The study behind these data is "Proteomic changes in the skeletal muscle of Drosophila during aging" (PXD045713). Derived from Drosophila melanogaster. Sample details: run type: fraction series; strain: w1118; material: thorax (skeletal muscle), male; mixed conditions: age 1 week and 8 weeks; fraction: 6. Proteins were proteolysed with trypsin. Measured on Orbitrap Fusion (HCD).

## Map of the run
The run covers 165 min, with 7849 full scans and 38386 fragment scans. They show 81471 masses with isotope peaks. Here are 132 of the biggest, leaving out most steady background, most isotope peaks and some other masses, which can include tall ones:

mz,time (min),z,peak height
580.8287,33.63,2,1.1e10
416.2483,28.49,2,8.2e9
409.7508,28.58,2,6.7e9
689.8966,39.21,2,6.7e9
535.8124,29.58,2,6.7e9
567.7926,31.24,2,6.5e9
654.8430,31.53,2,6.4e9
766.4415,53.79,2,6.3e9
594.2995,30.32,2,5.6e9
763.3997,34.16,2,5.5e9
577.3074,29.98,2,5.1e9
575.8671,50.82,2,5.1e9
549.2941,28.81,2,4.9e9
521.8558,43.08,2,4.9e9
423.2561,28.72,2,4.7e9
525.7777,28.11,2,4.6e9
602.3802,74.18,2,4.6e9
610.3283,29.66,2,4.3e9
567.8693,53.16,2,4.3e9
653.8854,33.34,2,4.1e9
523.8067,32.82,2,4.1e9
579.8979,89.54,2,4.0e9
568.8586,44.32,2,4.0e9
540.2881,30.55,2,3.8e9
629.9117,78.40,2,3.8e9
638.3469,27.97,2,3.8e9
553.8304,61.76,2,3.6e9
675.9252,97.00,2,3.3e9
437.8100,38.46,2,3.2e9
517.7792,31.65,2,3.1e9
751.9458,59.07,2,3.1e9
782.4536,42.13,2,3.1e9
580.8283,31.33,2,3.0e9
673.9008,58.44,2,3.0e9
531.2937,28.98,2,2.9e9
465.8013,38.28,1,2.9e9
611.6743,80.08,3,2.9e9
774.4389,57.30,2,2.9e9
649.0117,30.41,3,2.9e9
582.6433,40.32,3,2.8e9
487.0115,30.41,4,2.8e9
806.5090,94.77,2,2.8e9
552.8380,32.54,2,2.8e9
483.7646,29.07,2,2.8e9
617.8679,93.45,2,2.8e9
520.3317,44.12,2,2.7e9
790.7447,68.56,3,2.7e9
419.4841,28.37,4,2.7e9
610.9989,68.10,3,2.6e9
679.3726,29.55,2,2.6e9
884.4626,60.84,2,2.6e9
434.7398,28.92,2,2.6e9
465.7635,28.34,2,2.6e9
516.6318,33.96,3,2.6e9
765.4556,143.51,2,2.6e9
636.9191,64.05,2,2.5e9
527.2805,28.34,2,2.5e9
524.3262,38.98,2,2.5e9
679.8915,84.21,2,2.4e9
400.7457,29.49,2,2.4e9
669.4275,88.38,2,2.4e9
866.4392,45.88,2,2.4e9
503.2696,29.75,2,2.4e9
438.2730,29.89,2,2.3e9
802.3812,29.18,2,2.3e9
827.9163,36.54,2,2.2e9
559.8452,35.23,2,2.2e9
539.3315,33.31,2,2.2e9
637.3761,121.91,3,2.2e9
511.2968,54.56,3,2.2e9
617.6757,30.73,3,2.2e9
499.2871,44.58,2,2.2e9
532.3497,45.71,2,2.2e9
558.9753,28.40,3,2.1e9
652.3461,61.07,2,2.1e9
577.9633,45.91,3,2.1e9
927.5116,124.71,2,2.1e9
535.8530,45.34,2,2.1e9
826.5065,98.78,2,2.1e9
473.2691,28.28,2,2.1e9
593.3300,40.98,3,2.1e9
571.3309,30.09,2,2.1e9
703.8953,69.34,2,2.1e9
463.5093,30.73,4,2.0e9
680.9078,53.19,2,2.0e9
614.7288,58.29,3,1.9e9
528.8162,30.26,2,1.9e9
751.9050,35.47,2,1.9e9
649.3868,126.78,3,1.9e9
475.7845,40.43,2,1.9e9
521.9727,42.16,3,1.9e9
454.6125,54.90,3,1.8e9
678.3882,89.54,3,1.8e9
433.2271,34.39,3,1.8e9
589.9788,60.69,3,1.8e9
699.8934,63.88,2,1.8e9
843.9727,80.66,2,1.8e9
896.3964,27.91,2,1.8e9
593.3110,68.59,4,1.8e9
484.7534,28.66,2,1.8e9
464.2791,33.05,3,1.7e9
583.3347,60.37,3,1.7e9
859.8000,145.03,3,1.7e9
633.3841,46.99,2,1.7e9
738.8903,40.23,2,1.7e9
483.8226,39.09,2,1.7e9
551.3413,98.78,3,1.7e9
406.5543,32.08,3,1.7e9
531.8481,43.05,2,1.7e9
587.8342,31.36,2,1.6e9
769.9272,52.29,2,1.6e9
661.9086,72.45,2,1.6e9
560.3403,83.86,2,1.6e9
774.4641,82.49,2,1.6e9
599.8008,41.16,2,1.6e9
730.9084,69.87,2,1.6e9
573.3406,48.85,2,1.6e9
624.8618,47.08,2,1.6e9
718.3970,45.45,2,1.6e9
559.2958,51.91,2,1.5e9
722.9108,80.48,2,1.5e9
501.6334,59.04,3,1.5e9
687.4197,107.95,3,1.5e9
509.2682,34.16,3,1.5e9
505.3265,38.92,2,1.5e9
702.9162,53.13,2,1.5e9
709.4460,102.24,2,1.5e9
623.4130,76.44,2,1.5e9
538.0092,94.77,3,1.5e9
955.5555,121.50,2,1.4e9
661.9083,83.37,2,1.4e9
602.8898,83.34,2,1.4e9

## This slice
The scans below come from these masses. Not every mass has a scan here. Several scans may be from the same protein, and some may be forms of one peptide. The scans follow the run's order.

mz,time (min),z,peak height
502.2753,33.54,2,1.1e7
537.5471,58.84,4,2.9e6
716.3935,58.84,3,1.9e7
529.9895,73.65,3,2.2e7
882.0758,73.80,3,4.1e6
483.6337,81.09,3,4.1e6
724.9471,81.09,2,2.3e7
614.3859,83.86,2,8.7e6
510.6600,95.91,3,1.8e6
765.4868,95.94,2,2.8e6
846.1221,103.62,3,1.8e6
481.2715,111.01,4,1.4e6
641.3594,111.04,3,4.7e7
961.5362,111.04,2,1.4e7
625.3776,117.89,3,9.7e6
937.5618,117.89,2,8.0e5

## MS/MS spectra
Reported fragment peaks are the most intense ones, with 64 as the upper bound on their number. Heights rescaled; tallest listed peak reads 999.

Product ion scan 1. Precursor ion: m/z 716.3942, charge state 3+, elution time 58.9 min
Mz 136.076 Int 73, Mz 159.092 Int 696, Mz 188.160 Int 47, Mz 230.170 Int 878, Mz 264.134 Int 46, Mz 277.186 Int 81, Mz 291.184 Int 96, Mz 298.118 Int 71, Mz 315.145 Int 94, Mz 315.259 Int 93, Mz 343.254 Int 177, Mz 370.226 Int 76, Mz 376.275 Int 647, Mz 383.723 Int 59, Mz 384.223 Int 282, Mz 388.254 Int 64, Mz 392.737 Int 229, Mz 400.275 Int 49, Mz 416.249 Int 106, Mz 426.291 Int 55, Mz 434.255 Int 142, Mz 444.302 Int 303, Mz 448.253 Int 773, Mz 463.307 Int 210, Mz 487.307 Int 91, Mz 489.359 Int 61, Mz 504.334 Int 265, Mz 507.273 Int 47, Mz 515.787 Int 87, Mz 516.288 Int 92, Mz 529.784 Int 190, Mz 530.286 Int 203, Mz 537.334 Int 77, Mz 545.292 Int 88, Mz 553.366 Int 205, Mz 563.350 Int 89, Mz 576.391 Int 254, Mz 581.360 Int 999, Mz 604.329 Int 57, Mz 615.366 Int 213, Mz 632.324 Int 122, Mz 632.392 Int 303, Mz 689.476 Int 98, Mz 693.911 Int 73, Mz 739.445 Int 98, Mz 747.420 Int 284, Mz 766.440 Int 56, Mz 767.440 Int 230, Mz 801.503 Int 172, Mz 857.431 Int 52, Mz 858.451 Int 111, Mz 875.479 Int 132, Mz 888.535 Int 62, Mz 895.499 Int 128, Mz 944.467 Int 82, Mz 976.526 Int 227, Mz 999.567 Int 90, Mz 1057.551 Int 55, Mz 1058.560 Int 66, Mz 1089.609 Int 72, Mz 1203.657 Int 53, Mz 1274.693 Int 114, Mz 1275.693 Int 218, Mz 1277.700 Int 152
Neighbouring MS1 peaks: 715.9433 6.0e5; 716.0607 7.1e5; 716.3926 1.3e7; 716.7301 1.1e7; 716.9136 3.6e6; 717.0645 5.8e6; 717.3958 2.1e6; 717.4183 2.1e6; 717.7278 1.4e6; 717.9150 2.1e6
Putative IDs:
1. (tmt)-ITHWQYLTQDQQK(tmt): almost certain, 99%
From: Dynamin-like GTPase OPA1, mitochondrial (Opa1, A1Z9N0)
Assignments:
Mz 136.076 Int 73 = imm Y, Mz 159.092 Int 696 = imm W, Mz 188.160 Int 47 = none, Mz 230.170 Int 878 = cleaved tag, Mz 264.134 Int 46 = none, Mz 277.186 Int 81 = none, Mz 291.184 Int 96 = b3++, Mz 298.118 Int 71 = none, Mz 315.145 Int 94 = internal-WQ, Mz 315.259 Int 93 = a1+, Mz 343.254 Int 177 = b1+, Mz 370.226 Int 76 = none, Mz 376.275 Int 647 = y1+, Mz 383.723 Int 59 = none, Mz 384.223 Int 282 = b4++, Mz 388.254 Int 64 = none, Mz 392.737 Int 229 = none, Mz 400.275 Int 49 = none, Mz 416.249 Int 106 = none, Mz 426.291 Int 55 = b2-H2O+, Mz 434.255 Int 142 = none, Mz 444.302 Int 303 = b2+, Mz 448.253 Int 773 = b5++, Mz 463.307 Int 210 = none, Mz 487.307 Int 91 = y2-NH3+, Mz 489.359 Int 61 = none, Mz 504.334 Int 265 = y2+, Mz 507.273 Int 47 = none, Mz 515.787 Int 87 = none, Mz 516.288 Int 92 = none, Mz 529.784 Int 190 = b6++, Mz 530.286 Int 203 = b6++ 13C, Mz 537.334 Int 77 = none, Mz 545.292 Int 88 = none, Mz 553.366 Int 205 = a3+, Mz 563.350 Int 89 = b3-H2O+, Mz 576.391 Int 254 = none, Mz 581.360 Int 999 = b3+, Mz 604.329 Int 57 = none, Mz 615.366 Int 213 = y3-NH3+, Mz 632.324 Int 122 = none, Mz 632.392 Int 303 = y3+, Mz 689.476 Int 98 = none, Mz 693.911 Int 73 = none, Mz 739.445 Int 98 = a4+, Mz 747.420 Int 284 = y4+, Mz 766.440 Int 56 = none, Mz 767.440 Int 230 = b4+, Mz 801.503 Int 172 = none, Mz 857.431 Int 52 = none, Mz 858.451 Int 111 = y5-NH3+, Mz 875.479 Int 132 = y5+, Mz 888.535 Int 62 = none, Mz 895.499 Int 128 = b5+, Mz 944.467 Int 82 = none, Mz 976.526 Int 227 = y6+, Mz 999.567 Int 90 = none, Mz 1057.551 Int 55 = none, Mz 1058.560 Int 66 = b6+, Mz 1089.609 Int 72 = y7+, Mz 1203.657 Int 53 = none, Mz 1274.693 Int 114 = none, Mz 1275.693 Int 218 = none, Mz 1277.700 Int 152 = none

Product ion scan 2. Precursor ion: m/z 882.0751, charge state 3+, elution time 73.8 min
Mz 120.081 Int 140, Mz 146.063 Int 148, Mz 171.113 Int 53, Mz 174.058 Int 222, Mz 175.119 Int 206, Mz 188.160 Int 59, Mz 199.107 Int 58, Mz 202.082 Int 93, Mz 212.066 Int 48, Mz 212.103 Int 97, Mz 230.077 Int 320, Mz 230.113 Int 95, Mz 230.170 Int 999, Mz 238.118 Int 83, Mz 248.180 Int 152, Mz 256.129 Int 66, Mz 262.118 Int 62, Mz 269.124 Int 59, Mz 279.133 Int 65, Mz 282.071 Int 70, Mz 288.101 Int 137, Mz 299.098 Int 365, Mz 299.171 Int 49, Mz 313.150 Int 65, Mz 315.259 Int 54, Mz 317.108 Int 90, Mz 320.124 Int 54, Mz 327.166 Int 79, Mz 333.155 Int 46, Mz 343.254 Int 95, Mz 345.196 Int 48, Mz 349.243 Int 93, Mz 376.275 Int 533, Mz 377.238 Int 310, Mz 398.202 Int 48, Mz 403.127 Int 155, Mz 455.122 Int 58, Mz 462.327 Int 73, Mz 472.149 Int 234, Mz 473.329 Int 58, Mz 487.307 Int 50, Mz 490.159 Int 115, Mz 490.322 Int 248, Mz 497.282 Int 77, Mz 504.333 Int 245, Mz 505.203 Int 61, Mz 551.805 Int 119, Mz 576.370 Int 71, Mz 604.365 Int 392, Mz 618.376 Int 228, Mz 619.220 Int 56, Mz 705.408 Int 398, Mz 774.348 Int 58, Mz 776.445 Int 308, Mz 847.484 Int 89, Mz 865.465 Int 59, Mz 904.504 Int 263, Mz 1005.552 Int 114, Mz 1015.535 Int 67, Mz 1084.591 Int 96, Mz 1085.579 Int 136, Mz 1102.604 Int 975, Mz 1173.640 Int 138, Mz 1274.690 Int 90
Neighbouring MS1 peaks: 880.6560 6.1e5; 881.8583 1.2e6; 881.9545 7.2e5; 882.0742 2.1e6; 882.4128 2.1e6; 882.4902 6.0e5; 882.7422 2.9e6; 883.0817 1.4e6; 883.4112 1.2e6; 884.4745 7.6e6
Putative IDs:
1. (ac)-MNDSFGDFNATQTAPTGAASNQK(tmt): almost certain, 99%
From: RH07841p (RPA2, Q8SXG3)
Assignments:
Mz 120.081 Int 140 = imm F, Mz 146.063 Int 148 = a1+, Mz 171.113 Int 53 = internal-PT-CO, Mz 174.058 Int 222 = b1+, Mz 175.119 Int 206 = none, Mz 188.160 Int 59 = none, Mz 199.107 Int 58 = internal-PT, Mz 202.082 Int 93 = internal-SN, Mz 212.066 Int 48 = none, Mz 212.103 Int 97 = internal-TQ-H2O, Mz 230.077 Int 320 = internal-ND, Mz 230.113 Int 95 = internal-TQ, Mz 230.170 Int 999 = cleaved tag, Mz 238.118 Int 83 = internal-PTG-H2O, Mz 248.180 Int 152 = none, Mz 256.129 Int 66 = internal-PTG, Mz 262.118 Int 62 = internal-FN, Mz 269.124 Int 59 = none, Mz 279.133 Int 65 = none, Mz 282.071 Int 70 = none, Mz 288.101 Int 137 = b2+, Mz 299.098 Int 365 = internal-NDS-H2O, Mz 299.171 Int 49 = none, Mz 313.150 Int 65 = none, Mz 315.259 Int 54 = none, Mz 317.108 Int 90 = internal-NDS, Mz 320.124 Int 54 = internal-FGD, Mz 327.166 Int 79 = internal-APTG, Mz 333.155 Int 46 = internal-FNA, Mz 343.254 Int 95 = none, Mz 345.196 Int 48 = none, Mz 349.243 Int 93 = none, Mz 376.275 Int 533 = y1+, Mz 377.238 Int 310 = none, Mz 398.202 Int 48 = internal-QTAP, Mz 403.127 Int 155 = b3+, Mz 455.122 Int 58 = none, Mz 462.327 Int 73 = none, Mz 472.149 Int 234 = b4-H2O+, Mz 473.329 Int 58 = none, Mz 487.307 Int 50 = y2-NH3+, Mz 490.159 Int 115 = b4+, Mz 490.322 Int 248 = none, Mz 497.282 Int 77 = none, Mz 504.333 Int 245 = y2+, Mz 505.203 Int 61 = none, Mz 551.805 Int 119 = y9++, Mz 576.370 Int 71 = none, Mz 604.365 Int 392 = none, Mz 618.376 Int 228 = y3+, Mz 619.220 Int 56 = b5-H2O+, Mz 705.408 Int 398 = y4+, Mz 774.348 Int 58 = none, Mz 776.445 Int 308 = y5+, Mz 847.484 Int 89 = y6+, Mz 865.465 Int 59 = none, Mz 904.504 Int 263 = y7+, Mz 1005.552 Int 114 = y8+, Mz 1015.535 Int 67 = none, Mz 1084.591 Int 96 = y9-H2O+, Mz 1085.579 Int 136 = y9-NH3+, Mz 1102.604 Int 975 = y9+, Mz 1173.640 Int 138 = y10+, Mz 1274.690 Int 90 = y11+

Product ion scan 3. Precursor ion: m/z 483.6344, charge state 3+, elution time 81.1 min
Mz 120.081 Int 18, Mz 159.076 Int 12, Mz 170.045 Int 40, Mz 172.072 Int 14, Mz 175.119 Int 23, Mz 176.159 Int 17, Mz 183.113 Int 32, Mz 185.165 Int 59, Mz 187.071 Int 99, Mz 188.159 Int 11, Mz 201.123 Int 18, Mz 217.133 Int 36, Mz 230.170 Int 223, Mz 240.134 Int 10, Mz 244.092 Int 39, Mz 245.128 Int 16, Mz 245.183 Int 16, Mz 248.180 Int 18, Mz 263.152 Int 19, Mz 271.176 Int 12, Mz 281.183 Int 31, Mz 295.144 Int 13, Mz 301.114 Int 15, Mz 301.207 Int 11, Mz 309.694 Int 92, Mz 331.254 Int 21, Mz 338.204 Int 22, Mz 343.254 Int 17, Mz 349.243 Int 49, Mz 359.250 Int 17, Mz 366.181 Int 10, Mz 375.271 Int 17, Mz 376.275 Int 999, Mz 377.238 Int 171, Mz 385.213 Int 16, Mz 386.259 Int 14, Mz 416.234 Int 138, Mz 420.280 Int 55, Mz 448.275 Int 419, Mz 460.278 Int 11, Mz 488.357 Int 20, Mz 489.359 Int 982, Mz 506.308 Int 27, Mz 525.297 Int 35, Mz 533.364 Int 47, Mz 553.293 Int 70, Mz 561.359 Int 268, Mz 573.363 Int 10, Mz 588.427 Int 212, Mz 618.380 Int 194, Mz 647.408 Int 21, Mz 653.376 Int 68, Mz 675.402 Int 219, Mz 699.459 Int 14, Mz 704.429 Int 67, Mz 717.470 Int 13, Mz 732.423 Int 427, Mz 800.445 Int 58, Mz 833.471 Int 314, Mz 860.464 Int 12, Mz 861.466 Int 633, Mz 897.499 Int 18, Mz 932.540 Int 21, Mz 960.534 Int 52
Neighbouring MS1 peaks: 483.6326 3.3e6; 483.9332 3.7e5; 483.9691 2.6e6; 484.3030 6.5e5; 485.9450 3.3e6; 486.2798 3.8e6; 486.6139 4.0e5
Putative IDs:
1. (tmt)-FALGGGEVIK(tmt): almost certain, 99%
From: 39 kDa FK506-binding nuclear protein (Fkbp39, P54397)
Assignments:
Mz 120.081 Int 18 = imm F, Mz 159.076 Int 12 = internal-GE-CO, Mz 170.045 Int 40 = none, Mz 172.072 Int 14 = internal-GGG, Mz 175.119 Int 23 = none, Mz 176.159 Int 17 = none, Mz 183.113 Int 32 = none, Mz 185.165 Int 59 = none, Mz 187.071 Int 99 = internal-GE, Mz 188.159 Int 11 = none, Mz 201.123 Int 18 = none, Mz 217.133 Int 36 = none, Mz 230.170 Int 223 = cleaved tag, Mz 240.134 Int 10 = none, Mz 244.092 Int 39 = internal-GGE, Mz 245.128 Int 16 = none, Mz 245.183 Int 16 = y2++, Mz 248.180 Int 18 = none, Mz 263.152 Int 19 = none, Mz 271.176 Int 12 = none, Mz 281.183 Int 31 = none, Mz 295.144 Int 13 = none, Mz 301.114 Int 15 = internal-GGGE, Mz 301.207 Int 11 = none, Mz 309.694 Int 92 = none, Mz 331.254 Int 21 = none, Mz 338.204 Int 22 = none, Mz 343.254 Int 17 = none, Mz 349.243 Int 49 = a1+, Mz 359.250 Int 17 = y1-NH3+, Mz 366.181 Int 10 = none, Mz 375.271 Int 17 = none, Mz 376.275 Int 999 = y1+, Mz 377.238 Int 171 = b1+, Mz 385.213 Int 16 = none, Mz 386.259 Int 14 = none, Mz 416.234 Int 138 = none, Mz 420.280 Int 55 = a2+, Mz 448.275 Int 419 = b2+, Mz 460.278 Int 11 = none, Mz 488.357 Int 20 = none, Mz 489.359 Int 982 = y2+, Mz 506.308 Int 27 = none, Mz 525.297 Int 35 = none, Mz 533.364 Int 47 = a3+, Mz 553.293 Int 70 = none, Mz 561.359 Int 268 = b3+, Mz 573.363 Int 10 = none, Mz 588.427 Int 212 = y3+, Mz 618.380 Int 194 = b4+, Mz 647.408 Int 21 = a5+, Mz 653.376 Int 68 = none, Mz 675.402 Int 219 = b5+, Mz 699.459 Int 14 = y4-H2O+, Mz 704.429 Int 67 = a6+, Mz 717.470 Int 13 = y4+, Mz 732.423 Int 427 = b6+, Mz 800.445 Int 58 = none, Mz 833.471 Int 314 = a7+, Mz 860.464 Int 12 = none, Mz 861.466 Int 633 = b7+, Mz 897.499 Int 18 = none, Mz 932.540 Int 21 = a8+, Mz 960.534 Int 52 = b8+

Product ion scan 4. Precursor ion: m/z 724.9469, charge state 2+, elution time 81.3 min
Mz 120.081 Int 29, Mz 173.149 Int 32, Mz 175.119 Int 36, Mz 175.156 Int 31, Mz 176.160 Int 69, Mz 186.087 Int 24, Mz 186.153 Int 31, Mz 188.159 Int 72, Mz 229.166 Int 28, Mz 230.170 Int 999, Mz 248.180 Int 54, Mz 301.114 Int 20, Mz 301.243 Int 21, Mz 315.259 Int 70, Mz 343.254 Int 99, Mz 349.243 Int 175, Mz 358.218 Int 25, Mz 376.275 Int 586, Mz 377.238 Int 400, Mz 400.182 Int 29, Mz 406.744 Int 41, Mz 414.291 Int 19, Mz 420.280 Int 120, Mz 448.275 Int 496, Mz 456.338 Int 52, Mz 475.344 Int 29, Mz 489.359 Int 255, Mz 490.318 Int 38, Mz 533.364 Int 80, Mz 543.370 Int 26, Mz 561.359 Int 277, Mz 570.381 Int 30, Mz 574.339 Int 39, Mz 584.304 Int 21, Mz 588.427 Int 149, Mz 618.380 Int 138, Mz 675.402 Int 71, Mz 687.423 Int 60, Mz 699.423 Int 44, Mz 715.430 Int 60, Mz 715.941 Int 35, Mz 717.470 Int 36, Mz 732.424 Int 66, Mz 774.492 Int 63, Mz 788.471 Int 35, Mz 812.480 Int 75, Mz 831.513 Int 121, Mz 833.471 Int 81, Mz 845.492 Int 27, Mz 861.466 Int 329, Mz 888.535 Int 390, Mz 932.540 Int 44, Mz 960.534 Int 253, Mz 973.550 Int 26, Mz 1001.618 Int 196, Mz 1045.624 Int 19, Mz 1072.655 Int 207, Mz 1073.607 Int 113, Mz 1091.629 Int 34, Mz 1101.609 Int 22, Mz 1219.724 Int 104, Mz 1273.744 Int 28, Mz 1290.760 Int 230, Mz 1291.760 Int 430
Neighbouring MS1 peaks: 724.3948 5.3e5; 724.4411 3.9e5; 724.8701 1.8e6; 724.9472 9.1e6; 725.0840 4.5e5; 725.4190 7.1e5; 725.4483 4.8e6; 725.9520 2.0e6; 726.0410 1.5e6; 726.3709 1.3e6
Same neutral mass as scan 3, at another charge and at about the same time. The peaks in common include that scan's b5+, b6+, b7+, b8+, y1+, y2+, y3+ and y4+.
Putative IDs:
1. (tmt)-FALGGGEVIK(tmt): almost certain, 99%
From: 39 kDa FK506-binding nuclear protein (Fkbp39, P54397)
Assignments:
Mz 120.081 Int 29 = imm F, Mz 173.149 Int 32 = none, Mz 175.119 Int 36 = none, Mz 175.156 Int 31 = none, Mz 176.160 Int 69 = none, Mz 186.087 Int 24 = none, Mz 186.153 Int 31 = none, Mz 188.159 Int 72 = none, Mz 229.166 Int 28 = none, Mz 230.170 Int 999 = cleaved tag, Mz 248.180 Int 54 = none, Mz 301.114 Int 20 = internal-GGGE, Mz 301.243 Int 21 = none, Mz 315.259 Int 70 = none, Mz 343.254 Int 99 = none, Mz 349.243 Int 175 = a1+, Mz 358.218 Int 25 = none, Mz 376.275 Int 586 = y1+, Mz 377.238 Int 400 = b1+, Mz 400.182 Int 29 = none, Mz 406.744 Int 41 = none, Mz 414.291 Int 19 = none, Mz 420.280 Int 120 = a2+, Mz 448.275 Int 496 = b2+, Mz 456.338 Int 52 = none, Mz 475.344 Int 29 = none, Mz 489.359 Int 255 = y2+, Mz 490.318 Int 38 = none, Mz 533.364 Int 80 = a3+, Mz 543.370 Int 26 = none, Mz 561.359 Int 277 = b3+, Mz 570.381 Int 30 = none, Mz 574.339 Int 39 = none, Mz 584.304 Int 21 = none, Mz 588.427 Int 149 = y3+, Mz 618.380 Int 138 = b4+, Mz 675.402 Int 71 = b5+, Mz 687.423 Int 60 = none, Mz 699.423 Int 44 = none, Mz 715.430 Int 60 = none, Mz 715.941 Int 35 = p-H2O++, Mz 717.470 Int 36 = y4+, Mz 732.424 Int 66 = b6+, Mz 774.492 Int 63 = y5+, Mz 788.471 Int 35 = none, Mz 812.480 Int 75 = none, Mz 831.513 Int 121 = y6+, Mz 833.471 Int 81 = a7+, Mz 845.492 Int 27 = none, Mz 861.466 Int 329 = b7+, Mz 888.535 Int 390 = y7+, Mz 932.540 Int 44 = a8+, Mz 960.534 Int 253 = b8+, Mz 973.550 Int 26 = none, Mz 1001.618 Int 196 = y8+, Mz 1045.624 Int 19 = none, Mz 1072.655 Int 207 = y9+, Mz 1073.607 Int 113 = none, Mz 1091.629 Int 34 = none, Mz 1101.609 Int 22 = none, Mz 1219.724 Int 104 = none, Mz 1273.744 Int 28 = none, Mz 1290.760 Int 230 = none, Mz 1291.760 Int 430 = none

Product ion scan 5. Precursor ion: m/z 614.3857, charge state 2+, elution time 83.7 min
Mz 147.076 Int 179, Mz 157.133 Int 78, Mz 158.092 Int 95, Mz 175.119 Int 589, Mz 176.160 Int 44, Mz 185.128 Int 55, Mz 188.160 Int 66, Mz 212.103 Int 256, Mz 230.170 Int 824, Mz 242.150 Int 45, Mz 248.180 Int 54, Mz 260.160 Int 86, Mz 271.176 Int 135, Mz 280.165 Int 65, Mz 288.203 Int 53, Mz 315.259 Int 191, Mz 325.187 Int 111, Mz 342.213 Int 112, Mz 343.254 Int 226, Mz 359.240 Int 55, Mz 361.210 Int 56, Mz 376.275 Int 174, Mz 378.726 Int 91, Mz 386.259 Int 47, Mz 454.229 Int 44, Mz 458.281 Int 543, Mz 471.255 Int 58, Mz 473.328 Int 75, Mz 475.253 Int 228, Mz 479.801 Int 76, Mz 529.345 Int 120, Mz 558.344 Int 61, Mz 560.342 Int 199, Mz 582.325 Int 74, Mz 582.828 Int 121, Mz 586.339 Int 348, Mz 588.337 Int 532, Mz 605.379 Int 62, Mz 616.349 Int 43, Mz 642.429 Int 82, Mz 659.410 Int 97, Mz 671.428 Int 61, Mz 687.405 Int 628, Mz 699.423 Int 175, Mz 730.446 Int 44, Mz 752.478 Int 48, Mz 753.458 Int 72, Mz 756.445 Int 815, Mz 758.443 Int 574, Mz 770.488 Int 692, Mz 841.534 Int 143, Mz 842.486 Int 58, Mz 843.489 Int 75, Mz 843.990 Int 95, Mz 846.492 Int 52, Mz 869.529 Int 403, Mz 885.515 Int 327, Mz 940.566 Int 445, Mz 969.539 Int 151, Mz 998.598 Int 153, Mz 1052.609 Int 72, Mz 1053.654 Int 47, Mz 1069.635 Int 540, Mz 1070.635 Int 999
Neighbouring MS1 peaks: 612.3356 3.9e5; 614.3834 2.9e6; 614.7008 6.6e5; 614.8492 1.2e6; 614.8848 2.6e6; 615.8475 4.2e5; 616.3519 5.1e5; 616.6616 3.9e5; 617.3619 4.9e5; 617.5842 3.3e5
Putative IDs:
1. (tmt)-LDQLGIAIR: almost certain, 99%
From: RNA-splicing ligase RtcB homolog (RtcB, Q9VIW7)
Assignments:
Mz 147.076 Int 179 = none, Mz 157.133 Int 78 = internal-IA-CO, Mz 158.092 Int 95 = y1-NH3+, Mz 175.119 Int 589 = y1+, Mz 176.160 Int 44 = none, Mz 185.128 Int 55 = internal-IA, Mz 188.160 Int 66 = none, Mz 212.103 Int 256 = none, Mz 230.170 Int 824 = cleaved tag, Mz 242.150 Int 45 = internal-QL, Mz 248.180 Int 54 = none, Mz 260.160 Int 86 = none, Mz 271.176 Int 135 = y2-NH3+, Mz 280.165 Int 65 = none, Mz 288.203 Int 53 = y2+, Mz 315.259 Int 191 = a1+, Mz 325.187 Int 111 = none, Mz 342.213 Int 112 = y3-NH3+, Mz 343.254 Int 226 = b1+, Mz 359.240 Int 55 = y3+, Mz 361.210 Int 56 = none, Mz 376.275 Int 174 = none, Mz 378.726 Int 91 = none, Mz 386.259 Int 47 = none, Mz 454.229 Int 44 = none, Mz 458.281 Int 543 = b2+, Mz 471.255 Int 58 = none, Mz 473.328 Int 75 = none, Mz 475.253 Int 228 = none, Mz 479.801 Int 76 = none, Mz 529.345 Int 120 = y5+, Mz 558.344 Int 61 = a3+, Mz 560.342 Int 199 = none, Mz 582.325 Int 74 = none, Mz 582.828 Int 121 = none, Mz 586.339 Int 348 = b3+, Mz 588.337 Int 532 = none, Mz 605.379 Int 62 = p-H2O++, Mz 616.349 Int 43 = none, Mz 642.429 Int 82 = y6+, Mz 659.410 Int 97 = none, Mz 671.428 Int 61 = a4+, Mz 687.405 Int 628 = none, Mz 699.423 Int 175 = b4+, Mz 730.446 Int 44 = none, Mz 752.478 Int 48 = none, Mz 753.458 Int 72 = y7-NH3+, Mz 756.445 Int 815 = b5+, Mz 758.443 Int 574 = none, Mz 770.488 Int 692 = y7+, Mz 841.534 Int 143 = a6+, Mz 842.486 Int 58 = none, Mz 843.489 Int 75 = none, Mz 843.990 Int 95 = none, Mz 846.492 Int 52 = none, Mz 869.529 Int 403 = b6+, Mz 885.515 Int 327 = y8+, Mz 940.566 Int 445 = b7+, Mz 969.539 Int 151 = none, Mz 998.598 Int 153 = none, Mz 1052.609 Int 72 = none, Mz 1053.654 Int 47 = b8+, Mz 1069.635 Int 540 = none, Mz 1070.635 Int 999 = none

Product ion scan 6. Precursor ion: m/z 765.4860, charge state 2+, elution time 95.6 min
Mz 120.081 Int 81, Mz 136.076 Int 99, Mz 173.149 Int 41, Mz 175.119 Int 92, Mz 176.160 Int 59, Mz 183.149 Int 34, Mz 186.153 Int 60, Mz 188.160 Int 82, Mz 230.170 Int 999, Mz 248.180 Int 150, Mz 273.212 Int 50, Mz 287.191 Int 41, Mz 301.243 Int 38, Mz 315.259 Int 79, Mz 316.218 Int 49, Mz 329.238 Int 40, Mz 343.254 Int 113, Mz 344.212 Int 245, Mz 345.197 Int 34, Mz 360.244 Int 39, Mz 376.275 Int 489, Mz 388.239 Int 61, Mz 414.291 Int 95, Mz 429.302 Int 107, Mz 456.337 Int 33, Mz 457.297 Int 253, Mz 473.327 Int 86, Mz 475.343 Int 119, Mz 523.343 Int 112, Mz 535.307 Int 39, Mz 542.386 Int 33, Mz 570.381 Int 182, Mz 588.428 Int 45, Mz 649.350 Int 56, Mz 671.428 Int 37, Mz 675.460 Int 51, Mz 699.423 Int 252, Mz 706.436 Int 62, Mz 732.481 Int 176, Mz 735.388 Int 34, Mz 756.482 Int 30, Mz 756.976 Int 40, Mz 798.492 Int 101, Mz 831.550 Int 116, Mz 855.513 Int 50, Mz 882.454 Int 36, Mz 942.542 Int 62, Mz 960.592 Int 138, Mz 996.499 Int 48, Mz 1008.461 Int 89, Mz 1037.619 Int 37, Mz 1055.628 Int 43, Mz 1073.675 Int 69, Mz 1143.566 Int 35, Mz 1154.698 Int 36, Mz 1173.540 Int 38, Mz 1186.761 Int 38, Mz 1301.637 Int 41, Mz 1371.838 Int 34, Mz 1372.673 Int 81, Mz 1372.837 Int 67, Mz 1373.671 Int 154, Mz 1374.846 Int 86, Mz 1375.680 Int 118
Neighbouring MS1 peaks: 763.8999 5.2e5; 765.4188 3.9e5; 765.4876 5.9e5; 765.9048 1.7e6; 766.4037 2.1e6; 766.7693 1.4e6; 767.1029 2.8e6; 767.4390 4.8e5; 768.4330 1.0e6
Putative IDs:
1. (tmt)-NLIEVGSLVK(tmt): almost certain, 99%
From: Dynamin-like GTPase OPA1, mitochondrial (Opa1, A1Z9N0)
Assignments:
Mz 120.081 Int 81 = none, Mz 136.076 Int 99 = none, Mz 173.149 Int 41 = none, Mz 175.119 Int 92 = none, Mz 176.160 Int 59 = none, Mz 183.149 Int 34 = none, Mz 186.153 Int 60 = none, Mz 188.160 Int 82 = none, Mz 230.170 Int 999 = cleaved tag, Mz 248.180 Int 150 = none, Mz 273.212 Int 50 = none, Mz 287.191 Int 41 = none, Mz 301.243 Int 38 = none, Mz 315.259 Int 79 = none, Mz 316.218 Int 49 = a1+, Mz 329.238 Int 40 = none, Mz 343.254 Int 113 = none, Mz 344.212 Int 245 = b1+, Mz 345.197 Int 34 = none, Mz 360.244 Int 39 = none, Mz 376.275 Int 489 = y1+, Mz 388.239 Int 61 = none, Mz 414.291 Int 95 = none, Mz 429.302 Int 107 = a2+, Mz 456.337 Int 33 = none, Mz 457.297 Int 253 = b2+, Mz 473.327 Int 86 = none, Mz 475.343 Int 119 = y2+, Mz 523.343 Int 112 = none, Mz 535.307 Int 39 = none, Mz 542.386 Int 33 = a3+, Mz 570.381 Int 182 = b3+, Mz 588.428 Int 45 = y3+, Mz 649.350 Int 56 = none, Mz 671.428 Int 37 = a4+, Mz 675.460 Int 51 = y4+, Mz 699.423 Int 252 = b4+, Mz 706.436 Int 62 = none, Mz 732.481 Int 176 = y5+, Mz 735.388 Int 34 = none, Mz 756.482 Int 30 = p-H2O++, Mz 756.976 Int 40 = p-NH3++, Mz 798.492 Int 101 = b5+, Mz 831.550 Int 116 = y6+, Mz 855.513 Int 50 = b6+, Mz 882.454 Int 36 = none, Mz 942.542 Int 62 = b7+, Mz 960.592 Int 138 = y7+, Mz 996.499 Int 48 = none, Mz 1008.461 Int 89 = none, Mz 1037.619 Int 37 = b8-H2O+, Mz 1055.628 Int 43 = b8+, Mz 1073.675 Int 69 = y8+, Mz 1143.566 Int 35 = none, Mz 1154.698 Int 36 = b9+, Mz 1173.540 Int 38 = none, Mz 1186.761 Int 38 = y9+, Mz 1301.637 Int 41 = none, Mz 1371.838 Int 34 = none, Mz 1372.673 Int 81 = none, Mz 1372.837 Int 67 = none, Mz 1373.671 Int 154 = none, Mz 1374.846 Int 86 = none, Mz 1375.680 Int 118 = none

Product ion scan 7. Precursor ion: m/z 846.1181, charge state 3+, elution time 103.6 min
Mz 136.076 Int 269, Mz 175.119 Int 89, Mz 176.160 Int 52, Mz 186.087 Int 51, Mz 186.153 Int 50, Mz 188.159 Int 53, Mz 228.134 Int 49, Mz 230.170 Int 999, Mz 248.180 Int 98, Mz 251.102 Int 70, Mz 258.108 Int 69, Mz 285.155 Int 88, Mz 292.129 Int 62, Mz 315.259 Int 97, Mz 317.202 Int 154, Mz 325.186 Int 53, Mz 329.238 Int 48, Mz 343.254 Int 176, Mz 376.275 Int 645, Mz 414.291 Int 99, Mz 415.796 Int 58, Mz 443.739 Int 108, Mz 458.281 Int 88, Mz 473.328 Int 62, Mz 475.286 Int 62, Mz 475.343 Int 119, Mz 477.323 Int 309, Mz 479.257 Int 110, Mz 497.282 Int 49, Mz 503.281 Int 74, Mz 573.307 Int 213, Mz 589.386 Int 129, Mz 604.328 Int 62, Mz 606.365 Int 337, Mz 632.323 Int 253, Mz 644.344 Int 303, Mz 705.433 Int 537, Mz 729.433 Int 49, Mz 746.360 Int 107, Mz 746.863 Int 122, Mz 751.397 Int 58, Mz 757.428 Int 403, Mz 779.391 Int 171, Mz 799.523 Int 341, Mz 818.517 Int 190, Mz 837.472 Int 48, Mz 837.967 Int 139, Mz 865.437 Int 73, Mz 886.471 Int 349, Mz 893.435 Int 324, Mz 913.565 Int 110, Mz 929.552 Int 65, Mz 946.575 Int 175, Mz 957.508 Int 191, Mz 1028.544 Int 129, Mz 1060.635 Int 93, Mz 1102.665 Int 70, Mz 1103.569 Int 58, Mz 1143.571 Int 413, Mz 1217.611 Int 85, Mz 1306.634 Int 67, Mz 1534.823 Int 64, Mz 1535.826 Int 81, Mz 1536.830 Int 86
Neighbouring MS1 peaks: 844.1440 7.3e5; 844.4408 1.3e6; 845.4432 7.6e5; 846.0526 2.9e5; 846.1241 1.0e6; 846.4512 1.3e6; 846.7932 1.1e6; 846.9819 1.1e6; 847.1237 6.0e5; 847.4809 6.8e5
Putative IDs:
1. (tmt)-LDDAIEAADYQGVQIVETK(tmt): highly likely, 90%
From: Dynamin-like GTPase OPA1, mitochondrial (Opa1, A1Z9N0)
Assignments:
Mz 136.076 Int 269 = imm Y, Mz 175.119 Int 89 = none, Mz 176.160 Int 52 = none, Mz 186.087 Int 51 = internal-QG, Mz 186.153 Int 50 = none, Mz 188.159 Int 53 = none, Mz 228.134 Int 49 = internal-VQ, Mz 230.170 Int 999 = cleaved tag, Mz 248.180 Int 98 = none, Mz 251.102 Int 70 = none, Mz 258.108 Int 69 = internal-AAD, Mz 285.155 Int 88 = internal-QGV, Mz 292.129 Int 62 = internal-YQ, Mz 315.259 Int 97 = a1+, Mz 317.202 Int 154 = none, Mz 325.186 Int 53 = none, Mz 329.238 Int 48 = none, Mz 343.254 Int 176 = b1+, Mz 376.275 Int 645 = y1+, Mz 414.291 Int 99 = none, Mz 415.796 Int 58 = none, Mz 443.739 Int 108 = none, Mz 458.281 Int 88 = b2+, Mz 473.328 Int 62 = none, Mz 475.286 Int 62 = none, Mz 475.343 Int 119 = none, Mz 477.323 Int 309 = y2+, Mz 479.257 Int 110 = none, Mz 497.282 Int 49 = none, Mz 503.281 Int 74 = none, Mz 573.307 Int 213 = b3+, Mz 589.386 Int 129 = none, Mz 604.328 Int 62 = none, Mz 606.365 Int 337 = y3+, Mz 632.323 Int 253 = none, Mz 644.344 Int 303 = b4+, Mz 705.433 Int 537 = y4+, Mz 729.433 Int 49 = a5+, Mz 746.360 Int 107 = none, Mz 746.863 Int 122 = none, Mz 751.397 Int 58 = none, Mz 757.428 Int 403 = b5+, Mz 779.391 Int 171 = none, Mz 799.523 Int 341 = none, Mz 818.517 Int 190 = y5+, Mz 837.472 Int 48 = none, Mz 837.967 Int 139 = none, Mz 865.437 Int 73 = none, Mz 886.471 Int 349 = b6+, Mz 893.435 Int 324 = none, Mz 913.565 Int 110 = none, Mz 929.552 Int 65 = y6-NH3+, Mz 946.575 Int 175 = y6+, Mz 957.508 Int 191 = b7+, Mz 1028.544 Int 129 = b8+, Mz 1060.635 Int 93 = none, Mz 1102.665 Int 70 = y8+, Mz 1103.569 Int 58 = none, Mz 1143.571 Int 413 = b9+, Mz 1217.611 Int 85 = none, Mz 1306.634 Int 67 = b10+, Mz 1534.823 Int 64 = none, Mz 1535.826 Int 81 = none, Mz 1536.830 Int 86 = none

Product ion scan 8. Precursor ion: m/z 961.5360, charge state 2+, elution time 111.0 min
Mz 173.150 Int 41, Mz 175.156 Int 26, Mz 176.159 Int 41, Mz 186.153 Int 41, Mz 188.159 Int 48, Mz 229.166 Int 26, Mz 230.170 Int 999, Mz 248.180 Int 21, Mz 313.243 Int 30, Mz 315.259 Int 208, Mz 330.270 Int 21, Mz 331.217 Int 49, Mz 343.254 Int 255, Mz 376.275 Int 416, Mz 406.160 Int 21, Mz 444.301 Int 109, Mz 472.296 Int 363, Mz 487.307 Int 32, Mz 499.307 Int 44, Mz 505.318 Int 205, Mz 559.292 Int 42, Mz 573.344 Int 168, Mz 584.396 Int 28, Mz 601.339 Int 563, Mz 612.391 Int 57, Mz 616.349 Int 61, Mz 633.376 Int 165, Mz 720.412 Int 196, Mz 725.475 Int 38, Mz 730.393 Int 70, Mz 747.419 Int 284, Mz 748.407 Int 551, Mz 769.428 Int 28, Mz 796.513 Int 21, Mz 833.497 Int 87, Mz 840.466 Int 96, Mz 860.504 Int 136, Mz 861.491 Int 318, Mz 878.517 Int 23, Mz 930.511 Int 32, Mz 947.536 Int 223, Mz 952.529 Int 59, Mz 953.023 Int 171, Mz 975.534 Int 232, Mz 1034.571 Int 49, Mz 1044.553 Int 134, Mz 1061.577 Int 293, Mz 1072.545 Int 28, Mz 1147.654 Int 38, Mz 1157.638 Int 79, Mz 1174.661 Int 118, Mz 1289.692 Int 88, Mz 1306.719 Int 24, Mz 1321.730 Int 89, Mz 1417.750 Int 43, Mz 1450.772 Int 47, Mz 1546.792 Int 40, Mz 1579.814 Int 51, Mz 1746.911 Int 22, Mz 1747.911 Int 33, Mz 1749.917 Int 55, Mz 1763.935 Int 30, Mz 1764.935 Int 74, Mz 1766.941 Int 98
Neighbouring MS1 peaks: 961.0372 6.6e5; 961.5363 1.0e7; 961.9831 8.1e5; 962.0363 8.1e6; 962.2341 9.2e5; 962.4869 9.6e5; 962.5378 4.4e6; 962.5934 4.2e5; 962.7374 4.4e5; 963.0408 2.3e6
Putative IDs:
1. (tmt)-LEEFINSLNQEK(tmt): almost certain, 99%
From: Dynamin-like GTPase OPA1, mitochondrial (Opa1, A1Z9N0)
Assignments:
Mz 173.150 Int 41 = none, Mz 175.156 Int 26 = none, Mz 176.159 Int 41 = none, Mz 186.153 Int 41 = none, Mz 188.159 Int 48 = none, Mz 229.166 Int 26 = none, Mz 230.170 Int 999 = cleaved tag, Mz 248.180 Int 21 = none, Mz 313.243 Int 30 = none, Mz 315.259 Int 208 = a1+, Mz 330.270 Int 21 = none, Mz 331.217 Int 49 = none, Mz 343.254 Int 255 = b1+, Mz 376.275 Int 416 = y1+, Mz 406.160 Int 21 = internal-EEF, Mz 444.301 Int 109 = a2+, Mz 472.296 Int 363 = b2+, Mz 487.307 Int 32 = y2-H2O+, Mz 499.307 Int 44 = none, Mz 505.318 Int 205 = y2+, Mz 559.292 Int 42 = none, Mz 573.344 Int 168 = a3+, Mz 584.396 Int 28 = none, Mz 601.339 Int 563 = b3+, Mz 612.391 Int 57 = none, Mz 616.349 Int 61 = y3-NH3+, Mz 633.376 Int 165 = y3+, Mz 720.412 Int 196 = a4+, Mz 725.475 Int 38 = none, Mz 730.393 Int 70 = b4-H2O+, Mz 747.419 Int 284 = y4+, Mz 748.407 Int 551 = b4+, Mz 769.428 Int 28 = none, Mz 796.513 Int 21 = none, Mz 833.497 Int 87 = a5+, Mz 840.466 Int 96 = none, Mz 860.504 Int 136 = y5+, Mz 861.491 Int 318 = b5+, Mz 878.517 Int 23 = none, Mz 930.511 Int 32 = y6-NH3+, Mz 947.536 Int 223 = y6+, Mz 952.529 Int 59 = p-H2O++, Mz 953.023 Int 171 = p-NH3++, Mz 975.534 Int 232 = b6+, Mz 1034.571 Int 49 = none, Mz 1044.553 Int 134 = b7-H2O+, Mz 1061.577 Int 293 = y7+, Mz 1072.545 Int 28 = none, Mz 1147.654 Int 38 = none, Mz 1157.638 Int 79 = b8-H2O+, Mz 1174.661 Int 118 = y8+, Mz 1289.692 Int 88 = b9+, Mz 1306.719 Int 24 = none, Mz 1321.730 Int 89 = y9+, Mz 1417.750 Int 43 = b10+, Mz 1450.772 Int 47 = y10+, Mz 1546.792 Int 40 = b11+, Mz 1579.814 Int 51 = y11+, Mz 1746.911 Int 22 = none, Mz 1747.911 Int 33 = none, Mz 1749.917 Int 55 = none, Mz 1763.935 Int 30 = none, Mz 1764.935 Int 74 = none, Mz 1766.941 Int 98 = none

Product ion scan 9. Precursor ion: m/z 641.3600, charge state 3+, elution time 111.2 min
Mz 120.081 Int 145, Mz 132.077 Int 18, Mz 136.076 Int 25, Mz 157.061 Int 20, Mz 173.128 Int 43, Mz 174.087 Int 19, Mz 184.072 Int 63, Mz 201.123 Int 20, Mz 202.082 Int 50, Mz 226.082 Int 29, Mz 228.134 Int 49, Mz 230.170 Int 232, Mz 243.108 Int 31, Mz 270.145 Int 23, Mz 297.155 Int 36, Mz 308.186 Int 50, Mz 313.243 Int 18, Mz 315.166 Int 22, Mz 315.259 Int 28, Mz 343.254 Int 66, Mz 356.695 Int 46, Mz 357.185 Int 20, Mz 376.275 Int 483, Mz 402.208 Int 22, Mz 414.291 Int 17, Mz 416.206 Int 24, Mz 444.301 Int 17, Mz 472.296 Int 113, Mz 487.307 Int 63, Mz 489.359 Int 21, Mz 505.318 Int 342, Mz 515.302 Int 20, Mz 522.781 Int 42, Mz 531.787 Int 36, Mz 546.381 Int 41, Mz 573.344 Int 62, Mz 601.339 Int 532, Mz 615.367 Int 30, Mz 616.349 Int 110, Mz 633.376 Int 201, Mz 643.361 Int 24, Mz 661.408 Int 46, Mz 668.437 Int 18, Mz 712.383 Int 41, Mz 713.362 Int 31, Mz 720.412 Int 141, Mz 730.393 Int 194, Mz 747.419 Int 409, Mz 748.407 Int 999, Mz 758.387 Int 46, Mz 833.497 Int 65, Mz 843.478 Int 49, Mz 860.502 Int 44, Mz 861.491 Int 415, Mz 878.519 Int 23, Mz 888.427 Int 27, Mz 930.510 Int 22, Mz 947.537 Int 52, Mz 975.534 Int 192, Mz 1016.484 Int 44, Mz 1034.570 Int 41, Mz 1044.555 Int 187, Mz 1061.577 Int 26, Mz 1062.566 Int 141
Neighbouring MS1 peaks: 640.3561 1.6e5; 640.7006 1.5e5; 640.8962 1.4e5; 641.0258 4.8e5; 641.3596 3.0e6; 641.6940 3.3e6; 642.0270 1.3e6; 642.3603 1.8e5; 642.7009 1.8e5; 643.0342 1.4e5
Same neutral mass as scan 8, in a different charge state and at about the same time. The peaks in common include scan 8's b6+, y1+, y2+, y3+, y4+, y5+, y6+ and y7+.
Putative IDs:
1. (tmt)-LEEFINSLNQEK(tmt): almost certain, 99%
From: Dynamin-like GTPase OPA1, mitochondrial (Opa1, A1Z9N0)
Assignments:
Mz 120.081 Int 145 = imm F, Mz 132.077 Int 18 = none, Mz 136.076 Int 25 = none, Mz 157.061 Int 20 = none, Mz 173.128 Int 43 = internal-SL-CO, Mz 174.087 Int 19 = internal-NS-CO, Mz 184.072 Int 63 = internal-NS-H2O, Mz 201.123 Int 20 = internal-SL, Mz 202.082 Int 50 = internal-NS, Mz 226.082 Int 29 = none, Mz 228.134 Int 49 = internal-IN, Mz 230.170 Int 232 = cleaved tag, Mz 243.108 Int 31 = internal-NQ, Mz 270.145 Int 23 = none, Mz 297.155 Int 36 = internal-INS-H2O, Mz 308.186 Int 50 = y3-H2O++, Mz 313.243 Int 18 = none, Mz 315.166 Int 22 = internal-INS, Mz 315.259 Int 28 = a1+, Mz 343.254 Int 66 = b1+, Mz 356.695 Int 46 = none, Mz 357.185 Int 20 = none, Mz 376.275 Int 483 = y1+, Mz 402.208 Int 22 = none, Mz 414.291 Int 17 = none, Mz 416.206 Int 24 = none, Mz 444.301 Int 17 = a2+, Mz 472.296 Int 113 = b2+, Mz 487.307 Int 63 = y2-H2O+, Mz 489.359 Int 21 = none, Mz 505.318 Int 342 = y2+, Mz 515.302 Int 20 = none, Mz 522.781 Int 42 = y7-NH3++, Mz 531.787 Int 36 = none, Mz 546.381 Int 41 = none, Mz 573.344 Int 62 = a3+, Mz 601.339 Int 532 = b3+, Mz 615.367 Int 30 = y3-H2O+, Mz 616.349 Int 110 = y3-NH3+, Mz 633.376 Int 201 = y3+, Mz 643.361 Int 24 = none, Mz 661.408 Int 46 = none, Mz 668.437 Int 18 = none, Mz 712.383 Int 41 = none, Mz 713.362 Int 31 = none, Mz 720.412 Int 141 = a4+, Mz 730.393 Int 194 = b4-H2O+, Mz 747.419 Int 409 = y4+, Mz 748.407 Int 999 = b4+, Mz 758.387 Int 46 = none, Mz 833.497 Int 65 = a5+, Mz 843.478 Int 49 = b5-H2O+, Mz 860.502 Int 44 = y5+, Mz 861.491 Int 415 = b5+, Mz 878.519 Int 23 = none, Mz 888.427 Int 27 = none, Mz 930.510 Int 22 = y6-NH3+, Mz 947.537 Int 52 = y6+, Mz 975.534 Int 192 = b6+, Mz 1016.484 Int 44 = none, Mz 1034.570 Int 41 = a7+, Mz 1044.555 Int 187 = b7-H2O+, Mz 1061.577 Int 26 = y7+, Mz 1062.566 Int 141 = b7+

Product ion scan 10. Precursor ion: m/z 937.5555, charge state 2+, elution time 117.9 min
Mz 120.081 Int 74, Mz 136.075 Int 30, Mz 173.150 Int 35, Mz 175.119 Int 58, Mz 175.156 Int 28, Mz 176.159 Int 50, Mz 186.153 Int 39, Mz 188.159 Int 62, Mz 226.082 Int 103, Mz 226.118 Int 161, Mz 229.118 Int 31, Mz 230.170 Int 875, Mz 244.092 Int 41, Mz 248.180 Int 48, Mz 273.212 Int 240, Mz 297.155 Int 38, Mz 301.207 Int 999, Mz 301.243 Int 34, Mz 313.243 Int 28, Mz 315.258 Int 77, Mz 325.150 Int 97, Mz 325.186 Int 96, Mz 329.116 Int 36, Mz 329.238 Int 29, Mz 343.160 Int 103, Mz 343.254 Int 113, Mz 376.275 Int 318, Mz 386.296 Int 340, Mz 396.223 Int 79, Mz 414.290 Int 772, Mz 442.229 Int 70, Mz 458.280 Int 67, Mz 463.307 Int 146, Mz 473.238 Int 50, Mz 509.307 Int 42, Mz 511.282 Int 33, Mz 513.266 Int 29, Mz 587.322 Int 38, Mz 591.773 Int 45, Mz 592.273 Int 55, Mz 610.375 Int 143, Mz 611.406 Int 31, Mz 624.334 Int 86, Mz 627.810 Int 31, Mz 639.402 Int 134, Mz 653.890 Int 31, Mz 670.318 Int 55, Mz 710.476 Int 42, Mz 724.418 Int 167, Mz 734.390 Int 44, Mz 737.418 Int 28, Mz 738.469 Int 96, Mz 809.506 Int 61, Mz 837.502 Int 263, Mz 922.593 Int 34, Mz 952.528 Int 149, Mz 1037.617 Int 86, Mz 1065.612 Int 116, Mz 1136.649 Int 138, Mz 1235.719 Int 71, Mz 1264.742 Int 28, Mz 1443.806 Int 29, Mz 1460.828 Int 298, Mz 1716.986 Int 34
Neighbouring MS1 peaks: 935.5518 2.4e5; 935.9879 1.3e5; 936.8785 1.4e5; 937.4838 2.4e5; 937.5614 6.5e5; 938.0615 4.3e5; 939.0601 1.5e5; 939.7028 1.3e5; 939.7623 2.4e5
Putative IDs:
1. (tmt)-AIPQVALDLNFSK(tmt): highly likely, 90%
From: 39 kDa FK506-binding nuclear protein (Fkbp39, P54397)
Assignments:
Mz 120.081 Int 74 = imm F, Mz 136.075 Int 30 = none, Mz 173.150 Int 35 = none, Mz 175.119 Int 58 = none, Mz 175.156 Int 28 = none, Mz 176.159 Int 50 = none, Mz 186.153 Int 39 = none, Mz 188.159 Int 62 = none, Mz 226.082 Int 103 = none, Mz 226.118 Int 161 = internal-PQ, Mz 229.118 Int 31 = internal-LD, Mz 230.170 Int 875 = cleaved tag, Mz 244.092 Int 41 = none, Mz 248.180 Int 48 = none, Mz 273.212 Int 240 = a1+, Mz 297.155 Int 38 = none, Mz 301.207 Int 999 = b1+, Mz 301.243 Int 34 = none, Mz 313.243 Int 28 = none, Mz 315.258 Int 77 = none, Mz 325.150 Int 97 = none, Mz 325.186 Int 96 = internal-PQV, Mz 329.116 Int 36 = none, Mz 329.238 Int 29 = none, Mz 343.160 Int 103 = internal-DLN, Mz 343.254 Int 113 = none, Mz 376.275 Int 318 = y1+, Mz 386.296 Int 340 = a2+, Mz 396.223 Int 79 = internal-PQVA, Mz 414.290 Int 772 = b2+, Mz 442.229 Int 70 = none, Mz 458.280 Int 67 = none, Mz 463.307 Int 146 = y2+, Mz 473.238 Int 50 = none, Mz 509.307 Int 42 = internal-PQVAL, Mz 511.282 Int 33 = none, Mz 513.266 Int 29 = none, Mz 587.322 Int 38 = none, Mz 591.773 Int 45 = none, Mz 592.273 Int 55 = none, Mz 610.375 Int 143 = y3+, Mz 611.406 Int 31 = a4+, Mz 624.334 Int 86 = internal-PQVALD, Mz 627.810 Int 31 = none, Mz 639.402 Int 134 = b4+, Mz 653.890 Int 31 = none, Mz 670.318 Int 55 = none, Mz 710.476 Int 42 = a5+, Mz 724.418 Int 167 = y4+, Mz 734.390 Int 44 = none, Mz 737.418 Int 28 = none, Mz 738.469 Int 96 = b5+, Mz 809.506 Int 61 = b6+, Mz 837.502 Int 263 = y5+, Mz 922.593 Int 34 = b7+, Mz 952.528 Int 149 = y6+, Mz 1037.617 Int 86 = b8+, Mz 1065.612 Int 116 = y7+, Mz 1136.649 Int 138 = y8+, Mz 1235.719 Int 71 = y9+, Mz 1264.742 Int 28 = b10+, Mz 1443.806 Int 29 = y11-NH3+, Mz 1460.828 Int 298 = y11+, Mz 1716.986 Int 34 = none

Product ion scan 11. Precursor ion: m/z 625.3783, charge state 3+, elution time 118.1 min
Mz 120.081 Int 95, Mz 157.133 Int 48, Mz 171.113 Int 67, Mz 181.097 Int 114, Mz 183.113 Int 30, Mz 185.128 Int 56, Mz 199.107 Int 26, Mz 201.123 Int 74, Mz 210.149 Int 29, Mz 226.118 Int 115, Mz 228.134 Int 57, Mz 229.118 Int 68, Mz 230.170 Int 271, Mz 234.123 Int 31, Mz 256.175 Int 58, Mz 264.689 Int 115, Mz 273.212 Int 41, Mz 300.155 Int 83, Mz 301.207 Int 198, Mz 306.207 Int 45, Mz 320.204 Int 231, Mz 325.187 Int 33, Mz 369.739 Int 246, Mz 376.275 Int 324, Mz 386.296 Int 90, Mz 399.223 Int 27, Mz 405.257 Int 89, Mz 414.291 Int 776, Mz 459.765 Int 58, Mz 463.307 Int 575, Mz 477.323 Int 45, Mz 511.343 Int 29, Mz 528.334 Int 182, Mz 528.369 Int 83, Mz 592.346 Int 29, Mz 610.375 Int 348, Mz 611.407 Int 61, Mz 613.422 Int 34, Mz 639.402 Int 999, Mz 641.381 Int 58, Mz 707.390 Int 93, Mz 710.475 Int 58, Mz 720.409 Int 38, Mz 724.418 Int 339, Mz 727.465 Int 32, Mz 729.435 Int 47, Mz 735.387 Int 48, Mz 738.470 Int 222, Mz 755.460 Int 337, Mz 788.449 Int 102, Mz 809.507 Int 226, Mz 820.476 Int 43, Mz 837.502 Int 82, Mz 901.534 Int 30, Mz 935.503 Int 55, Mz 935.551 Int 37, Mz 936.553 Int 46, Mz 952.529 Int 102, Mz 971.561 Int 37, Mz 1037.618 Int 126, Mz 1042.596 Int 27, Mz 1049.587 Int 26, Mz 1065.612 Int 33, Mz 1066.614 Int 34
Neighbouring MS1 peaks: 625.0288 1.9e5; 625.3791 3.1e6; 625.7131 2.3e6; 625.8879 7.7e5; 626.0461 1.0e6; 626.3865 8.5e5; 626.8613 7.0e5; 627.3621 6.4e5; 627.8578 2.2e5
The same neutral mass as scan 10, at another charge and at about the same time. The peaks in common include that scan's b8+, y1+, y2+, y3+, y4+, y5+, y6+ and y7+.
Putative IDs:
1. (tmt)-AIPQVALDLNFSK(tmt): almost certain, 99%
From: 39 kDa FK506-binding nuclear protein (Fkbp39, P54397)
Assignments:
Mz 120.081 Int 95 = imm F, Mz 157.133 Int 48 = internal-AL-CO, Mz 171.113 Int 67 = internal-VA, Mz 181.097 Int 114 = none, Mz 183.113 Int 30 = none, Mz 185.128 Int 56 = internal-AL, Mz 199.107 Int 26 = none, Mz 201.123 Int 74 = internal-LD-CO, Mz 210.149 Int 29 = none, Mz 226.118 Int 115 = internal-PQ, Mz 228.134 Int 57 = internal-QV, Mz 229.118 Int 68 = internal-LD, Mz 230.170 Int 271 = cleaved tag, Mz 234.123 Int 31 = none, Mz 256.175 Int 58 = none, Mz 264.689 Int 115 = none, Mz 273.212 Int 41 = a1+, Mz 300.155 Int 83 = internal-ALD, Mz 301.207 Int 198 = b1+, Mz 306.207 Int 45 = none, Mz 320.204 Int 231 = none, Mz 325.187 Int 33 = internal-PQV, Mz 369.739 Int 246 = none, Mz 376.275 Int 324 = y1+, Mz 386.296 Int 90 = a2+, Mz 399.223 Int 27 = internal-VALD, Mz 405.257 Int 89 = none, Mz 414.291 Int 776 = b2+, Mz 459.765 Int 58 = none, Mz 463.307 Int 575 = y2+, Mz 477.323 Int 45 = none, Mz 511.343 Int 29 = b3+, Mz 528.334 Int 182 = none, Mz 528.369 Int 83 = none, Mz 592.346 Int 29 = none, Mz 610.375 Int 348 = y3+, Mz 611.407 Int 61 = a4+, Mz 613.422 Int 34 = none, Mz 639.402 Int 999 = b4+, Mz 641.381 Int 58 = none, Mz 707.390 Int 93 = y4-NH3+, Mz 710.475 Int 58 = a5+, Mz 720.409 Int 38 = none, Mz 724.418 Int 339 = y4+, Mz 727.465 Int 32 = none, Mz 729.435 Int 47 = none, Mz 735.387 Int 48 = none, Mz 738.470 Int 222 = b5+, Mz 755.460 Int 337 = none, Mz 788.449 Int 102 = none, Mz 809.507 Int 226 = b6+, Mz 820.476 Int 43 = y5-NH3+, Mz 837.502 Int 82 = y5+, Mz 901.534 Int 30 = none, Mz 935.503 Int 55 = y6-NH3+, Mz 935.551 Int 37 = none, Mz 936.553 Int 46 = none, Mz 952.529 Int 102 = y6+, Mz 971.561 Int 37 = none, Mz 1037.618 Int 126 = b8+, Mz 1042.596 Int 27 = none, Mz 1049.587 Int 26 = none, Mz 1065.612 Int 33 = y7+, Mz 1066.614 Int 34 = y7+ 13C

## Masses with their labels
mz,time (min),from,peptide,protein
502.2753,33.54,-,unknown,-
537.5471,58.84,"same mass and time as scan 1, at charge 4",(tmt)-ITHWQYLTQDQQK(tmt),Opa1
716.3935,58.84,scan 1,(tmt)-ITHWQYLTQDQQK(tmt),Opa1
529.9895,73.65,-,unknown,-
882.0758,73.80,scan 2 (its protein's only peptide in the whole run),(ac)-MNDSFGDFNATQTAPTGAASNQK(tmt),RPA2 (rests on one peptide)
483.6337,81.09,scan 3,(tmt)-FALGGGEVIK(tmt),Fkbp39
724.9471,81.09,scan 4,(tmt)-FALGGGEVIK(tmt),Fkbp39
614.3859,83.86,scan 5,(tmt)-LDQLGIAIR,RtcB
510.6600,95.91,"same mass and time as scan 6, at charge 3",(tmt)-NLIEVGSLVK(tmt),Opa1
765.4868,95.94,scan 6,(tmt)-NLIEVGSLVK(tmt),Opa1
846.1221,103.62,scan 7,(tmt)-LDDAIEAADYQGVQIVETK(tmt),Opa1
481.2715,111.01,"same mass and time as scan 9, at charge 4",(tmt)-LEEFINSLNQEK(tmt),Opa1
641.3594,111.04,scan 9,(tmt)-LEEFINSLNQEK(tmt),Opa1
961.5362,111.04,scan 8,(tmt)-LEEFINSLNQEK(tmt),Opa1
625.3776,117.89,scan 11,(tmt)-AIPQVALDLNFSK(tmt),Fkbp39
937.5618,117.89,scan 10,(tmt)-AIPQVALDLNFSK(tmt),Fkbp39

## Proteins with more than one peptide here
- Scans 1, 6, 7, 8 and 9: 4 peptides of Dynamin-like GTPase OPA1, mitochondrial (Opa1, A1Z9N0). These scans cover residues 140-149, 177-195, 787-799 and 961-972 of its 972 residues.
- Scans 3, 4, 10 and 11: 2 peptides of 39 kDa FK506-binding nuclear protein (Fkbp39, P54397). These scans cover residues 55-67 and 298-307 of its 357 residues.